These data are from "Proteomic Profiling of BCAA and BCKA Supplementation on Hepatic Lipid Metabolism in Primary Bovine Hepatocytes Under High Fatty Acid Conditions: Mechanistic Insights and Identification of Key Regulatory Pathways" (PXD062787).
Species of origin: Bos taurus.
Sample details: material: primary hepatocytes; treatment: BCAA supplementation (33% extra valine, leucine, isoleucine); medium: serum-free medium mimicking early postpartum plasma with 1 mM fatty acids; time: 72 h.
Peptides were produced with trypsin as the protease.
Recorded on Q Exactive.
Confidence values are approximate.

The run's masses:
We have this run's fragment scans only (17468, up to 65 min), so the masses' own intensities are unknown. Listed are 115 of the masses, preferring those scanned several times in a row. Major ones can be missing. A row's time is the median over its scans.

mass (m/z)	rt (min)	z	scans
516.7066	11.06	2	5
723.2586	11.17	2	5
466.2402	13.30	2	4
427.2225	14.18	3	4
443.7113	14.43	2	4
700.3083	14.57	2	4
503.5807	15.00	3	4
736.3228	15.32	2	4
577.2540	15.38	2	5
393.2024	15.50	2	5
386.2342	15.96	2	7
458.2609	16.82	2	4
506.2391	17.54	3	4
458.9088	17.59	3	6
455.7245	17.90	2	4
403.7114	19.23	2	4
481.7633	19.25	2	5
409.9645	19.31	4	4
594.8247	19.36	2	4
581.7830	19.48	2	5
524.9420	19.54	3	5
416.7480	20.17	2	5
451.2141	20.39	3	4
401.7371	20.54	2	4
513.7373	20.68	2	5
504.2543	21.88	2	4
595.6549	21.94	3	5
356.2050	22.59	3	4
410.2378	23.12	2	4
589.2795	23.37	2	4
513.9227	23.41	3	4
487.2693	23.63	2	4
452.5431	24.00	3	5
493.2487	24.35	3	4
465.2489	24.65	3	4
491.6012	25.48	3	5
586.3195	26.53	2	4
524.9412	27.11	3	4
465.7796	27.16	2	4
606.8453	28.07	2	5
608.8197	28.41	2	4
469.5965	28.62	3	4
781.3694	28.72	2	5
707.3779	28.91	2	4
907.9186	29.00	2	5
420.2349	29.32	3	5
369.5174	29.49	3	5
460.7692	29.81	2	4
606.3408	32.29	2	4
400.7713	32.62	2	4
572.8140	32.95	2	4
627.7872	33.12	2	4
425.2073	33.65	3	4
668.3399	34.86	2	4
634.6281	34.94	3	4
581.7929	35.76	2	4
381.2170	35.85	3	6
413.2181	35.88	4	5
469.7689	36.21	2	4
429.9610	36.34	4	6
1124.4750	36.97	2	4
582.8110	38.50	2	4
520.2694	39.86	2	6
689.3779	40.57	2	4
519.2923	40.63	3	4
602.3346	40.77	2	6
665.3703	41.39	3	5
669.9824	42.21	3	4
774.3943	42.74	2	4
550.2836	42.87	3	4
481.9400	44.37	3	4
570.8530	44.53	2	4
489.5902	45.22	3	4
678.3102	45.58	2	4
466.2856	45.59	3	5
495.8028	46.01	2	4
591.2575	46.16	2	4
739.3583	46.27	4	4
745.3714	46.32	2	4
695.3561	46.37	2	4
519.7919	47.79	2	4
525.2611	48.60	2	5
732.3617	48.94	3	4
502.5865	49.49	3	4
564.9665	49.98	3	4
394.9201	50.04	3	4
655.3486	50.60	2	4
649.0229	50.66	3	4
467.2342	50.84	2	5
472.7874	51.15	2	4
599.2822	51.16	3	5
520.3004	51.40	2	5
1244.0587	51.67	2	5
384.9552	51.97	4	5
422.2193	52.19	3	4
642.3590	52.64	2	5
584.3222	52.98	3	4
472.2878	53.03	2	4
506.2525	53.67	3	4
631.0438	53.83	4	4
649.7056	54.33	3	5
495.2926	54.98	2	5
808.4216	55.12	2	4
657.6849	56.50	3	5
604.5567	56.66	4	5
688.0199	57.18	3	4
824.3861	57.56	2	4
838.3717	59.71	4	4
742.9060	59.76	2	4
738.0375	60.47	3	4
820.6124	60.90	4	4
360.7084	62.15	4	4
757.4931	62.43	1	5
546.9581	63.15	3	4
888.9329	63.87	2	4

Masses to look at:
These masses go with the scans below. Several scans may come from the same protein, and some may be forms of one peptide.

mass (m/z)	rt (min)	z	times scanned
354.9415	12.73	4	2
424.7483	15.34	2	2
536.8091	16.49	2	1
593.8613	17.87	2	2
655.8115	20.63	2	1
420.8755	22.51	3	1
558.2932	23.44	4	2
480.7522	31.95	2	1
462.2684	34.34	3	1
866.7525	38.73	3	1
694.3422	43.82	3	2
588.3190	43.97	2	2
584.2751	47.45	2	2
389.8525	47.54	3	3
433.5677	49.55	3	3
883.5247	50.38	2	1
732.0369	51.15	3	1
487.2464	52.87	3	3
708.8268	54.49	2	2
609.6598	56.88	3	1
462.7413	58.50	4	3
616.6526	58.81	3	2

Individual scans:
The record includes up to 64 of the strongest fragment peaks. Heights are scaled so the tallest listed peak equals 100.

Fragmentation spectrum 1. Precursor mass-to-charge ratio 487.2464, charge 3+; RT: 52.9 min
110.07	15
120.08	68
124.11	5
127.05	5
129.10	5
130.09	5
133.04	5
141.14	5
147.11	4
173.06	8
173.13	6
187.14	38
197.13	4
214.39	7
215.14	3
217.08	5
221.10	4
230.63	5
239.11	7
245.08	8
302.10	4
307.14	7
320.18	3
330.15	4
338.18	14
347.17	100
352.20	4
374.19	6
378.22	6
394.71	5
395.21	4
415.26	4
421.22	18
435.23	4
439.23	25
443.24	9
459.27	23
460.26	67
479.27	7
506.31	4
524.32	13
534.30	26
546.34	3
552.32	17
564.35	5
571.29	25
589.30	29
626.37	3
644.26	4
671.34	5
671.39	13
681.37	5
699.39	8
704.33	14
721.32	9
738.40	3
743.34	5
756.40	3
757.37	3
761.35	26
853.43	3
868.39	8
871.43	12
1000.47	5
Call: LLEEGDLTEIGDR 60% or something else 40%
Matched peaks: 347.17 y3, 460.26 y4, 589.30 y5, 571.29 y5-H2O, 871.43 b8, 1000.47 b9, 230.63 y4++, 330.15 y3-NH3, 853.43 b8-H2O

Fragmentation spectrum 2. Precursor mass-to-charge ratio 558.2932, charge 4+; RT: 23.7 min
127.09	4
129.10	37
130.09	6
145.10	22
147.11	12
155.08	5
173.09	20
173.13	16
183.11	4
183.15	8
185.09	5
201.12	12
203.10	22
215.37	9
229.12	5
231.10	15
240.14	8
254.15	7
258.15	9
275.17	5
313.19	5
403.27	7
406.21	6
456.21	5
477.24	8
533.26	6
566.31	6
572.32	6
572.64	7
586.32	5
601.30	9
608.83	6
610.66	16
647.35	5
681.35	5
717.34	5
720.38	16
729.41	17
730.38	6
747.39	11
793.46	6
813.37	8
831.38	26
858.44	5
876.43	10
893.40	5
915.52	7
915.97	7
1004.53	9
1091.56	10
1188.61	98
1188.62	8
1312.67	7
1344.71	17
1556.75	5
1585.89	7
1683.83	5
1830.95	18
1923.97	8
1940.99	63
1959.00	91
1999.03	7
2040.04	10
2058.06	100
Call: no peptide assigned

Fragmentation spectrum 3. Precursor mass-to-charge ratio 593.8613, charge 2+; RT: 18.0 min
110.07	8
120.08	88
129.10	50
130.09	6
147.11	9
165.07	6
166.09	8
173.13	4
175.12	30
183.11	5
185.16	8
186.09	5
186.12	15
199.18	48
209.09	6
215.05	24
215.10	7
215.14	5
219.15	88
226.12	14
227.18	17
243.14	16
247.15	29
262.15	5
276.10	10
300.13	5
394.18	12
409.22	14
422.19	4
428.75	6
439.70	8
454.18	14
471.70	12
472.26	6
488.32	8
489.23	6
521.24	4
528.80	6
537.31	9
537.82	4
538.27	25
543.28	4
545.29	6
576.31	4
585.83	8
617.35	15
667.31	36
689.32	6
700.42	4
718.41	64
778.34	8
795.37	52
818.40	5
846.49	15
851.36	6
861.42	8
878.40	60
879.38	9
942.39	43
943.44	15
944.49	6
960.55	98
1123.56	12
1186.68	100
Call: IINKTETLVR 99%
Matched peaks: 960.55 y8, 718.41 y6, 199.18 a2, 175.12 y1, 227.18 b2, 846.49 y7, 617.35 y5, 537.31 y9++, 488.32 y4, 528.80 y9-NH3++, 472.26 y8-NH3++

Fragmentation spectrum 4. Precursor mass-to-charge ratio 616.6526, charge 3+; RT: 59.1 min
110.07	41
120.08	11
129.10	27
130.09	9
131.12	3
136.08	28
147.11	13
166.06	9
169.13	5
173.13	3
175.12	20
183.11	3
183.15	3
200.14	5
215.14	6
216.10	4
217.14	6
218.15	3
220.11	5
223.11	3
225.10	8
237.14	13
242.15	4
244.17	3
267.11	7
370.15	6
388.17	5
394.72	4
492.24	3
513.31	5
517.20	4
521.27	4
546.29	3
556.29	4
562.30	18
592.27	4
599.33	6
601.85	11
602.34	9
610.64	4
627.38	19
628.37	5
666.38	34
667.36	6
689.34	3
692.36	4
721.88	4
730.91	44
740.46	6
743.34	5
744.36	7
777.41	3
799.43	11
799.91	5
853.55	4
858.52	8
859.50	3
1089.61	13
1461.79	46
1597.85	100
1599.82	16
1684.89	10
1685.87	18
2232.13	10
Call: YSHEEIAMATVTALRR 90%
Matched peaks: 1597.85 y14, 730.91 y13++, 110.07 immonium H, 666.38 y12++, 136.08 immonium Y, 175.12 y1, 1089.61 y10, 601.85 y11++, 799.43 y14++, 1684.89 y15, 225.10 internal SH, 267.11 internal HE, 370.15 b3-H2O, 388.17 b3, 721.88 y13-H2O++, 610.64 p-H2O+++, 517.20 b4, 223.11 a2

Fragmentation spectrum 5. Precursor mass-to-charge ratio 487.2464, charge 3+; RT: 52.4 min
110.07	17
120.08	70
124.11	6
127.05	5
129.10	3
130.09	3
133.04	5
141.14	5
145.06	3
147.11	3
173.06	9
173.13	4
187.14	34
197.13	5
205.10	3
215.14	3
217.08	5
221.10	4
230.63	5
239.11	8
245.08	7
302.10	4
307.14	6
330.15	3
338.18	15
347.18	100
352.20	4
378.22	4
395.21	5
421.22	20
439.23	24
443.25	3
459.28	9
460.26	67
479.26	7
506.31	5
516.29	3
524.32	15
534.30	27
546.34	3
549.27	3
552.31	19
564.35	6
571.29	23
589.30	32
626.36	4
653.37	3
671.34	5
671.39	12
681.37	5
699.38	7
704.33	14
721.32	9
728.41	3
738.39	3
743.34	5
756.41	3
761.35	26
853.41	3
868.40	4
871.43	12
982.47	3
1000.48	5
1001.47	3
Call: LLEEGDLTEIGDR 60% or something else 40%
Matched peaks: 347.18 y3, 460.26 y4, 589.30 y5, 571.29 y5-H2O, 230.63 y4++, 330.15 y3-NH3

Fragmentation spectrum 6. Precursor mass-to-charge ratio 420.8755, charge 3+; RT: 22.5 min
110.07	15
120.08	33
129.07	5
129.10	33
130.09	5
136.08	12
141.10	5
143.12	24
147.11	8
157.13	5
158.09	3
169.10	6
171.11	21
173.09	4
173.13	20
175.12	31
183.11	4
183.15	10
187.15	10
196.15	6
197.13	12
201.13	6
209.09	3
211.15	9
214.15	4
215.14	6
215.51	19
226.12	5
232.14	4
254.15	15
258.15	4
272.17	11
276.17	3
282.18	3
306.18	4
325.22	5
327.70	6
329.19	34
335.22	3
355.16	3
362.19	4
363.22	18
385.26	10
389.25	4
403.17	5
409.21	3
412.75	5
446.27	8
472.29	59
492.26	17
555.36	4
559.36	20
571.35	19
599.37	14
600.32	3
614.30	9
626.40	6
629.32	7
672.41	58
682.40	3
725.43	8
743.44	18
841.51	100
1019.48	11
Call: QIFENHYPGR 99%
Matched peaks: 329.19 y3, 120.08 immonium F, 175.12 y1, 492.26 y4, 110.07 immonium H, 136.08 immonium Y, 614.30 b5-H2O, 629.32 y5, 232.14 y2, 214.15 a2, 158.09 y1-NH3

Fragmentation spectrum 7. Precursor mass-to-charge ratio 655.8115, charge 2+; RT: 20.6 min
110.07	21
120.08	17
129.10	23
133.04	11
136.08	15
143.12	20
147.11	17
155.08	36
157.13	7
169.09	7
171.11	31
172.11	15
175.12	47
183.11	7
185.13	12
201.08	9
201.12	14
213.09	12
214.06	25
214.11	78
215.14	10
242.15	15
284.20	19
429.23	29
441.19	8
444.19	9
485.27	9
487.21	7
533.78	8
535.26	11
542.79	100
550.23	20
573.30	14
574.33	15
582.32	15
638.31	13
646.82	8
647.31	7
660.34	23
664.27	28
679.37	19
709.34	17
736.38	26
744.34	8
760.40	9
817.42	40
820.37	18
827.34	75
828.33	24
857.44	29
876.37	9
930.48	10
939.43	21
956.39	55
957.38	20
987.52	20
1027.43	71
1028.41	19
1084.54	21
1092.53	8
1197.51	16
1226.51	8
Call: LGIAEYNSQC(+57.02)R 99%
Matched peaks: 827.34 y6, 1027.43 y8, 956.39 y7, 175.12 y1, 171.11 b2, 664.27 y5, 550.23 y4, 143.12 a2, 284.20 b3, 1197.51 y10, 242.15 internal GIA, 136.08 immonium Y, 133.04 immonium C(cam), 744.34 b7-NH3

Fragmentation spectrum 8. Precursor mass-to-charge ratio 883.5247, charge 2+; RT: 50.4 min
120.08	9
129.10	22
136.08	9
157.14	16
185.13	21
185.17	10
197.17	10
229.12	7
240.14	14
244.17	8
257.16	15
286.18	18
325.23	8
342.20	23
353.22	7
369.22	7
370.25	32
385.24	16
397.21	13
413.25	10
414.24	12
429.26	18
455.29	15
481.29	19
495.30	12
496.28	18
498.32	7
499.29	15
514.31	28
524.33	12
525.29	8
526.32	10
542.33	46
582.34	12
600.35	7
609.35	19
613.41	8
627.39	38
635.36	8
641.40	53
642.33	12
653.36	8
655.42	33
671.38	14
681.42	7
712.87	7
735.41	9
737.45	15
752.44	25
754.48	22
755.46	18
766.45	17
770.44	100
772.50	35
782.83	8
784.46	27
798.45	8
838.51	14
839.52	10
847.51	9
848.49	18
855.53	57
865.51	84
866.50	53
Call: AVVPVSKTITVPVSGSPK 60% or something else 40%
Matched peaks: 770.44 y8, 752.44 y8-H2O, 129.10 y1-H2O, 671.38 y7, 244.17 y2, 653.36 y7-H2O, 681.42 b7

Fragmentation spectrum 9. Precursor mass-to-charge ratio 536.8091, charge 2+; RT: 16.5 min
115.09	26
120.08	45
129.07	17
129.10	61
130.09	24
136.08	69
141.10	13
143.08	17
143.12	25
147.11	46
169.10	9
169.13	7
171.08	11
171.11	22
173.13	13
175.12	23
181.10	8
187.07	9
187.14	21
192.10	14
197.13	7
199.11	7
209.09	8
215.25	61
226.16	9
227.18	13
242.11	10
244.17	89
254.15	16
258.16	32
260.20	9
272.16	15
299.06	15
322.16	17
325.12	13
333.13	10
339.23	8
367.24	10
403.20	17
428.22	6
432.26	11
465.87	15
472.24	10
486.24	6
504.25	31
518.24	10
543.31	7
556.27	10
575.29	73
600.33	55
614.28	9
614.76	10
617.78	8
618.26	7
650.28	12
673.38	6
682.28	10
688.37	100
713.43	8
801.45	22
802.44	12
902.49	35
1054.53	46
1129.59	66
Call: VATILATGGNR 99%
Matched peaks: 688.37 y7, 244.17 a3, 575.29 y6, 504.25 y5, 143.12 a2, 175.12 y1, 171.11 b2, 403.20 y4, 254.15 b3-H2O, 272.16 b3, 367.24 b4-H2O, 486.24 y5-H2O

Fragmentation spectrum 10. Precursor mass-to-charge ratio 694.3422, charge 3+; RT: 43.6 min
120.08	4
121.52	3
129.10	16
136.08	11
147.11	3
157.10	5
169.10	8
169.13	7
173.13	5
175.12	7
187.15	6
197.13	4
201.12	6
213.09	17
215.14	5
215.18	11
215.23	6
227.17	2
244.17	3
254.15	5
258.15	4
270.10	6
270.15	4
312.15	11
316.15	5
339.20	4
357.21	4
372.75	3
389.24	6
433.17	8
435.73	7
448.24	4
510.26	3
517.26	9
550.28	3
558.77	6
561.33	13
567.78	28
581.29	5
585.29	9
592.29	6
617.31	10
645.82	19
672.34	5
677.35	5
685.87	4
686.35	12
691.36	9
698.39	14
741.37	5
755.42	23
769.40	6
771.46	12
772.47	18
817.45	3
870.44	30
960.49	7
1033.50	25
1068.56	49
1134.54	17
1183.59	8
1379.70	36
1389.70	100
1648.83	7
Call: YGPDPATPVDPTTAIHLC(+57.02)R 99%
Matched peaks: 1068.56 y9, 1379.70 y12, 870.44 y7, 312.15 internal PVD, 136.08 immonium Y, 585.29 y4, 1183.59 y10, 433.17 b4, 175.12 y1, 1648.83 y15, 435.73 y7++, 769.40 y6, 592.29 y10++, 581.29 internal PATPVD, 448.24 y3

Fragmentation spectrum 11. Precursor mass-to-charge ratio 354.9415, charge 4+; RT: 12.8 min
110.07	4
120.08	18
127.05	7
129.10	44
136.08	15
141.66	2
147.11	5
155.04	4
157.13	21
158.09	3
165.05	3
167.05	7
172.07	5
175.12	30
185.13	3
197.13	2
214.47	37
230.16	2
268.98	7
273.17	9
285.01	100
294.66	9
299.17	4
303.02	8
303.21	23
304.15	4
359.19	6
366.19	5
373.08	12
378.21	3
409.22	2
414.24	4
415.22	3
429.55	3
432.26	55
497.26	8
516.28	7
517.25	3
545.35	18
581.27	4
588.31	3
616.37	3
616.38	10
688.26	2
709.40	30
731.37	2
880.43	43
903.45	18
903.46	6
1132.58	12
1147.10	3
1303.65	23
Call: IGNTKGDDALEKR 99%
Matched peaks: 432.26 y3, 175.12 y1, 1303.65 y12, 303.21 y2, 616.38 y5, 273.17 y4++, 497.26 b5-NH3, 516.28 y9++, 903.46 y8, 158.09 y1-NH3, 378.21 y10+++

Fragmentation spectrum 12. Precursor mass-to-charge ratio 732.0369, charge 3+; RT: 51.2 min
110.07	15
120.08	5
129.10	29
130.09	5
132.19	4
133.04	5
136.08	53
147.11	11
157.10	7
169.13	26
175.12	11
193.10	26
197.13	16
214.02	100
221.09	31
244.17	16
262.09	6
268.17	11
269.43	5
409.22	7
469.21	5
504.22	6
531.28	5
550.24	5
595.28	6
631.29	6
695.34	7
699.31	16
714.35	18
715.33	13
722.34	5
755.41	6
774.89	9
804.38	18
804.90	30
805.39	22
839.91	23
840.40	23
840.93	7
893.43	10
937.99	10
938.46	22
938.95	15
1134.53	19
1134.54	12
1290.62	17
Call: GYVPVAPIC(+57.02)TDKINAADYAR 90%
Matched peaks: 136.08 immonium Y, 221.09 b2, 193.10 a2, 839.91 y15++, 804.38 y14++, 699.31 y12++, 175.12 y1, 937.99 y17++, 893.43 y8, 409.22 y3, 595.28 y5, 133.04 immonium C(cam)

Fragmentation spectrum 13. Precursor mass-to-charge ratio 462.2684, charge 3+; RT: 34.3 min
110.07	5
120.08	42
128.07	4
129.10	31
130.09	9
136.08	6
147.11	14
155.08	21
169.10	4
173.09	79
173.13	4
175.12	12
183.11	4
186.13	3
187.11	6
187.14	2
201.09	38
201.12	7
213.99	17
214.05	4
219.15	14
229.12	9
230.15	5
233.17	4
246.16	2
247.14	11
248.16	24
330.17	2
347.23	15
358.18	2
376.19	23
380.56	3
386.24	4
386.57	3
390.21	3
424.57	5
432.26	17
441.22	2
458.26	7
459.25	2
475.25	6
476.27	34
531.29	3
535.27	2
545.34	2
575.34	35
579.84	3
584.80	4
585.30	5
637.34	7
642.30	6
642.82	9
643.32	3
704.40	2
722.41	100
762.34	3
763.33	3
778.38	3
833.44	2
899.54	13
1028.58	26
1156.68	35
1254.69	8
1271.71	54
Call: IDKELVNRIER 90%
Matched peaks: 1271.71 y10, 1156.68 y9, 476.27 b8-NH3++, 1028.58 y8, 899.54 y7, 175.12 y1, 229.12 b2, 1254.69 y10-NH3, 201.12 a2, 424.57 y10+++

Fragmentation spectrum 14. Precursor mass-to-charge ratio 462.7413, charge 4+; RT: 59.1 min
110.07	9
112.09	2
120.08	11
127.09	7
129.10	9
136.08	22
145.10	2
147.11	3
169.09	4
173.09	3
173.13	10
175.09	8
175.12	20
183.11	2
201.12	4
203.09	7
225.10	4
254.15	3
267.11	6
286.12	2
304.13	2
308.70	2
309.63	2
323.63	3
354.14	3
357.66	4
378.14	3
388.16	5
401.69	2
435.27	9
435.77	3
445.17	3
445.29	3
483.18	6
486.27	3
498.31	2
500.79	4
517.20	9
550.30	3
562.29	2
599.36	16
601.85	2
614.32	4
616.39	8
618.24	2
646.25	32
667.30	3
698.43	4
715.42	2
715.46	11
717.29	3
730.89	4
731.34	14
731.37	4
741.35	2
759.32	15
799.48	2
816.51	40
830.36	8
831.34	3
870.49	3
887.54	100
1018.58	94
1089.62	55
Same neutral mass as scan 4, at another charge and at about the same time. Recurring here: that scan's b3, b4, y1, y10, y11++ and y13++.
Call: YSHEEIAMATVTALRR 99%
Matched peaks: 887.54 y8, 1018.58 y9, 1089.62 y10, 816.51 y7, 646.25 b5, 136.08 immonium Y, 175.12 y1, 599.36 y5-NH3, 759.32 b6, 731.34 a6, 715.46 y6, 173.13 internal TV-CO, 435.27 y8-H2O++, 110.07 immonium H, 517.20 b4, 830.36 b7, 175.09 internal AM-CO, 616.39 y5, 203.09 internal AM, 483.18 internal SHEE, 267.11 internal HE, 388.16 b3, 225.10 internal SH, 698.43 y6-NH3, 201.12 internal TV, 730.89 y13++, 500.79 y9-H2O++, 354.14 internal SHE, 435.77 y8-NH3++, 323.63 b5++, 667.30 b12++, 308.70 y5++, 562.29 y15+++, 112.09 immonium R-NH3, 498.31 y4-NH3, 799.48 y7-NH3, 601.85 y11++

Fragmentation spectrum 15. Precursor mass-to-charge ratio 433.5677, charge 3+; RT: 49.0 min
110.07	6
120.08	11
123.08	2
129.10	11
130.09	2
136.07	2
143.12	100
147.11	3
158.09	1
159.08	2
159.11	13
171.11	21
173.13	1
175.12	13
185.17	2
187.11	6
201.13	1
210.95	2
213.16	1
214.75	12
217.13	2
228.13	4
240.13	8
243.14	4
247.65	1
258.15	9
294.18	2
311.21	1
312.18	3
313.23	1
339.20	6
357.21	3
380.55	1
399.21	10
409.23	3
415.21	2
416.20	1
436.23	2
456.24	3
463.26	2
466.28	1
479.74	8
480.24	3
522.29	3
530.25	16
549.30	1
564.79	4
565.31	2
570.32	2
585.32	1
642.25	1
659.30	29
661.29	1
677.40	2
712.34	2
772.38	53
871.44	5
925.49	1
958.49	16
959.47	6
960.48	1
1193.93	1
Call: GIGISVLEMSHR 99%
Matched peaks: 143.12 a2, 772.38 y6, 659.30 y5, 171.11 b2, 530.25 y4, 958.49 y8, 159.11 internal SV-CO, 175.12 y1, 399.21 y3, 258.15 internal GIS, 240.13 internal GIS-H2O, 479.74 y8++, 187.11 internal SV, 110.07 immonium H, 871.44 y7, 243.14 internal LE, 228.13 b3, 564.79 y10++, 312.18 y2, 357.21 internal GISV, 436.23 y7++, 158.09 y1-NH3, 173.13 internal IS-CO, 201.13 internal IS

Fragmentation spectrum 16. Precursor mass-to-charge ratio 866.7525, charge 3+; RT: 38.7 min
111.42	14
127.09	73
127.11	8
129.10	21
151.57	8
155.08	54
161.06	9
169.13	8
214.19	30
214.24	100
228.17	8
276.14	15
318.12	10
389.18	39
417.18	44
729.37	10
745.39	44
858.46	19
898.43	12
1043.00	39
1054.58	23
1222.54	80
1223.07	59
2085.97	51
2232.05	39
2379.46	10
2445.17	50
Call: GPPDFSSDEEREPTPVLGSGAAVAGR 60% or something else 40%
Matched peaks: 127.09 a2, 155.08 b2, 745.39 y9, 2232.05 y22, 1043.00 y21++, 1054.58 y12, 858.46 y10

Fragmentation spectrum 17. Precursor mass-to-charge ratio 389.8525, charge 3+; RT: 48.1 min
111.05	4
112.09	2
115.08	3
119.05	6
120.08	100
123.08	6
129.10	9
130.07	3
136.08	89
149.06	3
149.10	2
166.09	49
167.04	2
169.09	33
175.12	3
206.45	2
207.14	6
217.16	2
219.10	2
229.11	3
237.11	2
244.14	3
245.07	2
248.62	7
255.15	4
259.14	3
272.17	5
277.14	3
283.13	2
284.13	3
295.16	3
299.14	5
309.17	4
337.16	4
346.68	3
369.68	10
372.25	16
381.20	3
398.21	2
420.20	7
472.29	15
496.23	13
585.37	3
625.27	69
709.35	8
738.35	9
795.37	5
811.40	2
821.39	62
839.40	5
Call: SRHDELTYF 99%
Matched peaks: 120.08 immonium F, 136.08 immonium Y, 625.27 b5, 821.39 b7-H2O, 166.09 y1, 496.23 b4, 369.68 b6++, 738.35 b6, 248.62 b4++, 420.20 b7++, 839.40 b7, 381.20 b3, 244.14 b2, 811.40 a7, 112.09 immonium R-NH3

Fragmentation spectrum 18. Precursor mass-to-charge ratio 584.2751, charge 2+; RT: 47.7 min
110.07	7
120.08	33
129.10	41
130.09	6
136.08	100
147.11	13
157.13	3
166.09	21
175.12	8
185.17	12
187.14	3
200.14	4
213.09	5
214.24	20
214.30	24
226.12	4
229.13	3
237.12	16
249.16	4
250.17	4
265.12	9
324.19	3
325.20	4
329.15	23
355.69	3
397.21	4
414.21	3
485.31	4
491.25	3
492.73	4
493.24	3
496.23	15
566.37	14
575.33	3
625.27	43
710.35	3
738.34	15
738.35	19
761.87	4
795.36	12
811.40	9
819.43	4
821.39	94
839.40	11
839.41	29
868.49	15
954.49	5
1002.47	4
Same neutral mass as scan 17, in a different charge state and at about the same time. Recurring here: scan 17's b4, b5, b6, b7 and y1.
Call: SRHDELTYF 99%
Matched peaks: 136.08 immonium Y, 821.39 b7-H2O, 625.27 b5, 120.08 immonium F, 329.15 y2, 166.09 y1, 738.35 b6, 496.23 b4, 839.40 b7, 110.07 immonium H, 1002.47 b8, 492.73 b8-H2O++, 710.35 a6

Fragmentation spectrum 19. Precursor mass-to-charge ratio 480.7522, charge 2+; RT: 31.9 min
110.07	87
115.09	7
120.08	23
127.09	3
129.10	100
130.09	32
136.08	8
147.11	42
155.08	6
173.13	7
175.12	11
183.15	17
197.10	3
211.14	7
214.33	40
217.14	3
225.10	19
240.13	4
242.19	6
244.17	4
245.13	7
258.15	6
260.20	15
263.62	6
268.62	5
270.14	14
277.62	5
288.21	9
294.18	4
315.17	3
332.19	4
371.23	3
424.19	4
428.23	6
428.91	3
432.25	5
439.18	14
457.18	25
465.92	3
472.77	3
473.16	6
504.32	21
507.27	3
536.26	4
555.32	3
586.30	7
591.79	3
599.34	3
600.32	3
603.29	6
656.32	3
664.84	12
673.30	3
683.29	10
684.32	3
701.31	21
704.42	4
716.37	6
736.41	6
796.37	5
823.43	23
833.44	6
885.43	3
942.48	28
Call: HSMTPFLK 99%
Matched peaks: 129.10 y1-H2O, 110.07 immonium H, 147.11 y1, 130.09 y1-NH3, 457.18 b4, 823.43 y7, 120.08 immonium F, 701.31 b6, 504.32 y4, 225.10 b2, 260.20 y2, 439.18 b4-H2O, 683.29 b6-H2O, 245.13 internal PF, 242.19 y2-H2O, 736.41 y6, 277.62 b5++, 268.62 b5-H2O++, 796.37 b7-H2O, 294.18 y5-H2O++, 217.14 internal PF-CO, 197.10 a2

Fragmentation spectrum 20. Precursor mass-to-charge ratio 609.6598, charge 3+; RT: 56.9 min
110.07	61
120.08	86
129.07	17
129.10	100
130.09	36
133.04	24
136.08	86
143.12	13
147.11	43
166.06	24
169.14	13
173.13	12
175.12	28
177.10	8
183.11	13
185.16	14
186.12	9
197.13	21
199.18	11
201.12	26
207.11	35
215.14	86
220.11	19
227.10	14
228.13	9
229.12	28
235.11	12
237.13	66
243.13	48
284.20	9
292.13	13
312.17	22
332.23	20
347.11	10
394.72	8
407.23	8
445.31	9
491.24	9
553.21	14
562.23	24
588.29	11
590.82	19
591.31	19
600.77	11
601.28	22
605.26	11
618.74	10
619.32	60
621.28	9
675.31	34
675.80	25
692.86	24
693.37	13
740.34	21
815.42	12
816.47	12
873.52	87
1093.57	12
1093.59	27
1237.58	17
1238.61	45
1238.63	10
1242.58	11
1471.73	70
Call: EIISFGSGYGGNSLLGKK 99%
Matched peaks: 129.10 y1-H2O, 873.52 y9, 136.08 immonium Y, 215.14 a2, 120.08 immonium F, 1471.73 y15, 619.32 y13++, 243.13 b2, 147.11 y1, 130.09 y1-NH3, 1093.59 y11, 692.86 y14++, 332.23 y3, 590.82 y12++, 292.13 internal SFG, 445.31 y4

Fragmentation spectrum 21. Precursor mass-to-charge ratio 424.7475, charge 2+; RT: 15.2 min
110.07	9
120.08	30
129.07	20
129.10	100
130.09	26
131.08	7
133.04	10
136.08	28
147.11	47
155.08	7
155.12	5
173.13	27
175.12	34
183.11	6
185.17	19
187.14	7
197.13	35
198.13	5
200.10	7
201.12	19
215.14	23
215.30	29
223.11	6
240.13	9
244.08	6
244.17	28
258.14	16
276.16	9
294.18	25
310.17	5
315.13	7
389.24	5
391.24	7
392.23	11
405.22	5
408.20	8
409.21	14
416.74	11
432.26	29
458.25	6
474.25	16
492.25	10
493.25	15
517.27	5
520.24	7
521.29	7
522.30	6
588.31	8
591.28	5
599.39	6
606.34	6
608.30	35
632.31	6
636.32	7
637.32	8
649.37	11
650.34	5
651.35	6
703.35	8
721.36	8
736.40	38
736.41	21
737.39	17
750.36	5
Call: KPTLDFK 90%
Matched peaks: 129.10 y1-H2O, 147.11 y1, 120.08 immonium F, 130.09 y1-NH3, 294.18 y2, 409.21 y3, 522.30 y4, 310.17 b3-NH3

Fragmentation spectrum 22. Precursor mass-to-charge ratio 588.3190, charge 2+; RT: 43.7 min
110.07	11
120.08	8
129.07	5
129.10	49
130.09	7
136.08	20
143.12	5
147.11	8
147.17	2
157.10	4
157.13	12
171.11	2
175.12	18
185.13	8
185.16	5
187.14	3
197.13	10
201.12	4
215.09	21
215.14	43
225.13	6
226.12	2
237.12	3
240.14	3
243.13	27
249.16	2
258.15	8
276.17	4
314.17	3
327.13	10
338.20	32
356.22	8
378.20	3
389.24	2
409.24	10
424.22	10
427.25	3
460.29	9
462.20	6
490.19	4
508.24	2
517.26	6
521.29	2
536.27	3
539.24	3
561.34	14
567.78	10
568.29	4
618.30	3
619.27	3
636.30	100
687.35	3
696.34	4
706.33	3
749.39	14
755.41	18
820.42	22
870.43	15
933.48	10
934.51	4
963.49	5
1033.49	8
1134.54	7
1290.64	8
Call: ELLAIPDNYK 99%
Matched peaks: 636.30 y5, 129.10 y1-H2O, 215.14 a2, 338.20 b3-H2O, 243.13 b2, 820.42 y7, 136.08 immonium Y, 749.39 y6, 157.13 internal LA-CO, 424.22 y3, 409.24 b4-H2O, 327.13 internal PDN, 147.11 y1, 185.13 internal LA, 356.22 b3, 130.09 y1-NH3, 225.13 b2-H2O, 490.19 internal PDNY, 619.27 y5-NH3, 539.24 y4, 427.25 b4

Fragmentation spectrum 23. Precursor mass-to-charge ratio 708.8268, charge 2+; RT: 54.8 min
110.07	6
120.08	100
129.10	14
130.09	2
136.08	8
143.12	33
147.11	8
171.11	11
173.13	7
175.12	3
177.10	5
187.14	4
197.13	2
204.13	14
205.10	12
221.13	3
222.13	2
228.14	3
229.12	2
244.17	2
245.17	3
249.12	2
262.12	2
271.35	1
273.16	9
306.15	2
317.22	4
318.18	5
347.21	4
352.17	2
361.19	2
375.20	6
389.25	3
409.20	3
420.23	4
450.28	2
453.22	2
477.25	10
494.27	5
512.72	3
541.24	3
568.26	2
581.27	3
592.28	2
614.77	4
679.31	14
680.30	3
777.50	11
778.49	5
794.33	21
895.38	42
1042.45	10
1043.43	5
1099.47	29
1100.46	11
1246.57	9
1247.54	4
Call: GIFGFTDSDC(+57.02)IGK 99%
Matched peaks: 120.08 immonium F, 895.38 y8, 143.12 a2, 1099.47 y10, 794.33 y7, 204.13 y2, 679.31 y6, 129.10 y1-H2O, 205.10 internal FG, 171.11 b2, 477.25 y4, 1042.45 y9, 147.11 y1, 375.20 b4, 318.18 b3, 317.22 y3, 614.77 y11-H2O++, 347.21 a4, 221.13 internal FT-CO, 512.72 y9-H2O++, 541.24 y10-H2O++, 249.12 internal FT, 592.28 y5, 130.09 y1-NH3, 453.22 internal FGFT, 306.15 internal GFT

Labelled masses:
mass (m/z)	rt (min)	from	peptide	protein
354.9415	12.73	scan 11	IGNTKGDDALEKR	PSAT1
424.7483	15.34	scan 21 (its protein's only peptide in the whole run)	KPTLDFK	HMCN1 (rests on one peptide)
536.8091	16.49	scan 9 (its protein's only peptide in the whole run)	VATILATGGNR	GHITM (rests on one peptide)
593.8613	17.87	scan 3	IINKTETLVR	PSAT1
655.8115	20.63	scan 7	LGIAEYNSQC(+57.02)R	IARS1
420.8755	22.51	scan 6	QIFENHYPGR	ASNS
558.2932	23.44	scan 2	unknown	-
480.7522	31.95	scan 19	HSMTPFLK	ASNS
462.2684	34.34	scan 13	IDKELVNRIER	WARS1
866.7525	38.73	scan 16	GPPDFSSDEEREPTPVLGSGAAVAGR (uncertain)	TMPO, if the peptide is right
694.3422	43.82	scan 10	YGPDPATPVDPTTAIHLC(+57.02)R	a variant or close relative of FASN
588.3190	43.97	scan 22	ELLAIPDNYK	PSAT1
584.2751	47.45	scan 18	SRHDELTYF	Cystatin domain-containing protein (A0AAA9SFS1)
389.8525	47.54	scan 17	SRHDELTYF	Cystatin domain-containing protein (A0AAA9SFS1)
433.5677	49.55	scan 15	GIGISVLEMSHR	PSAT1
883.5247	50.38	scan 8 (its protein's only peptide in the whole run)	AVVPVSKTITVPVSGSPK (uncertain)	EMSY, if the peptide is right (rests on one peptide)
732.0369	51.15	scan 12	GYVPVAPIC(+57.02)TDKINAADYAR	ABHD14B
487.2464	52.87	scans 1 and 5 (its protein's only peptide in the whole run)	LLEEGDLTEIGDR (uncertain)	Multidrug resistance-associated protein 4 (A0AAA9TUR1), if the peptide is right (rests on one peptide)
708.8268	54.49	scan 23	GIFGFTDSDC(+57.02)IGK	WARS1
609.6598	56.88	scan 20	EIISFGSGYGGNSLLGKK	PCK2
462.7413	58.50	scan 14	YSHEEIAMATVTALRR	ALDOA
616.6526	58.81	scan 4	YSHEEIAMATVTALRR	ALDOA

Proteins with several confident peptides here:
- Scans 3, 11, 15 and 22: 4 peptides of Phosphoserine aminotransferase (PSAT1, A0A3S5ZPF7). These scans cover residues 102-113, 120-139 and 375-387 of its 438 residues.
- Scans 6 and 19: 2 peptides of Asparagine synthetase [glutamine-hydrolyzing] (ASNS, Q1LZA3). These scans cover residues 169-176 and 520-529 of its 561 residues.
- Scans 13 and 23: 2 peptides of Tryptophan--tRNA ligase, cytoplasmic (WARS1, P17248). These scans cover residues 117-127 and 270-282 of its 476 residues.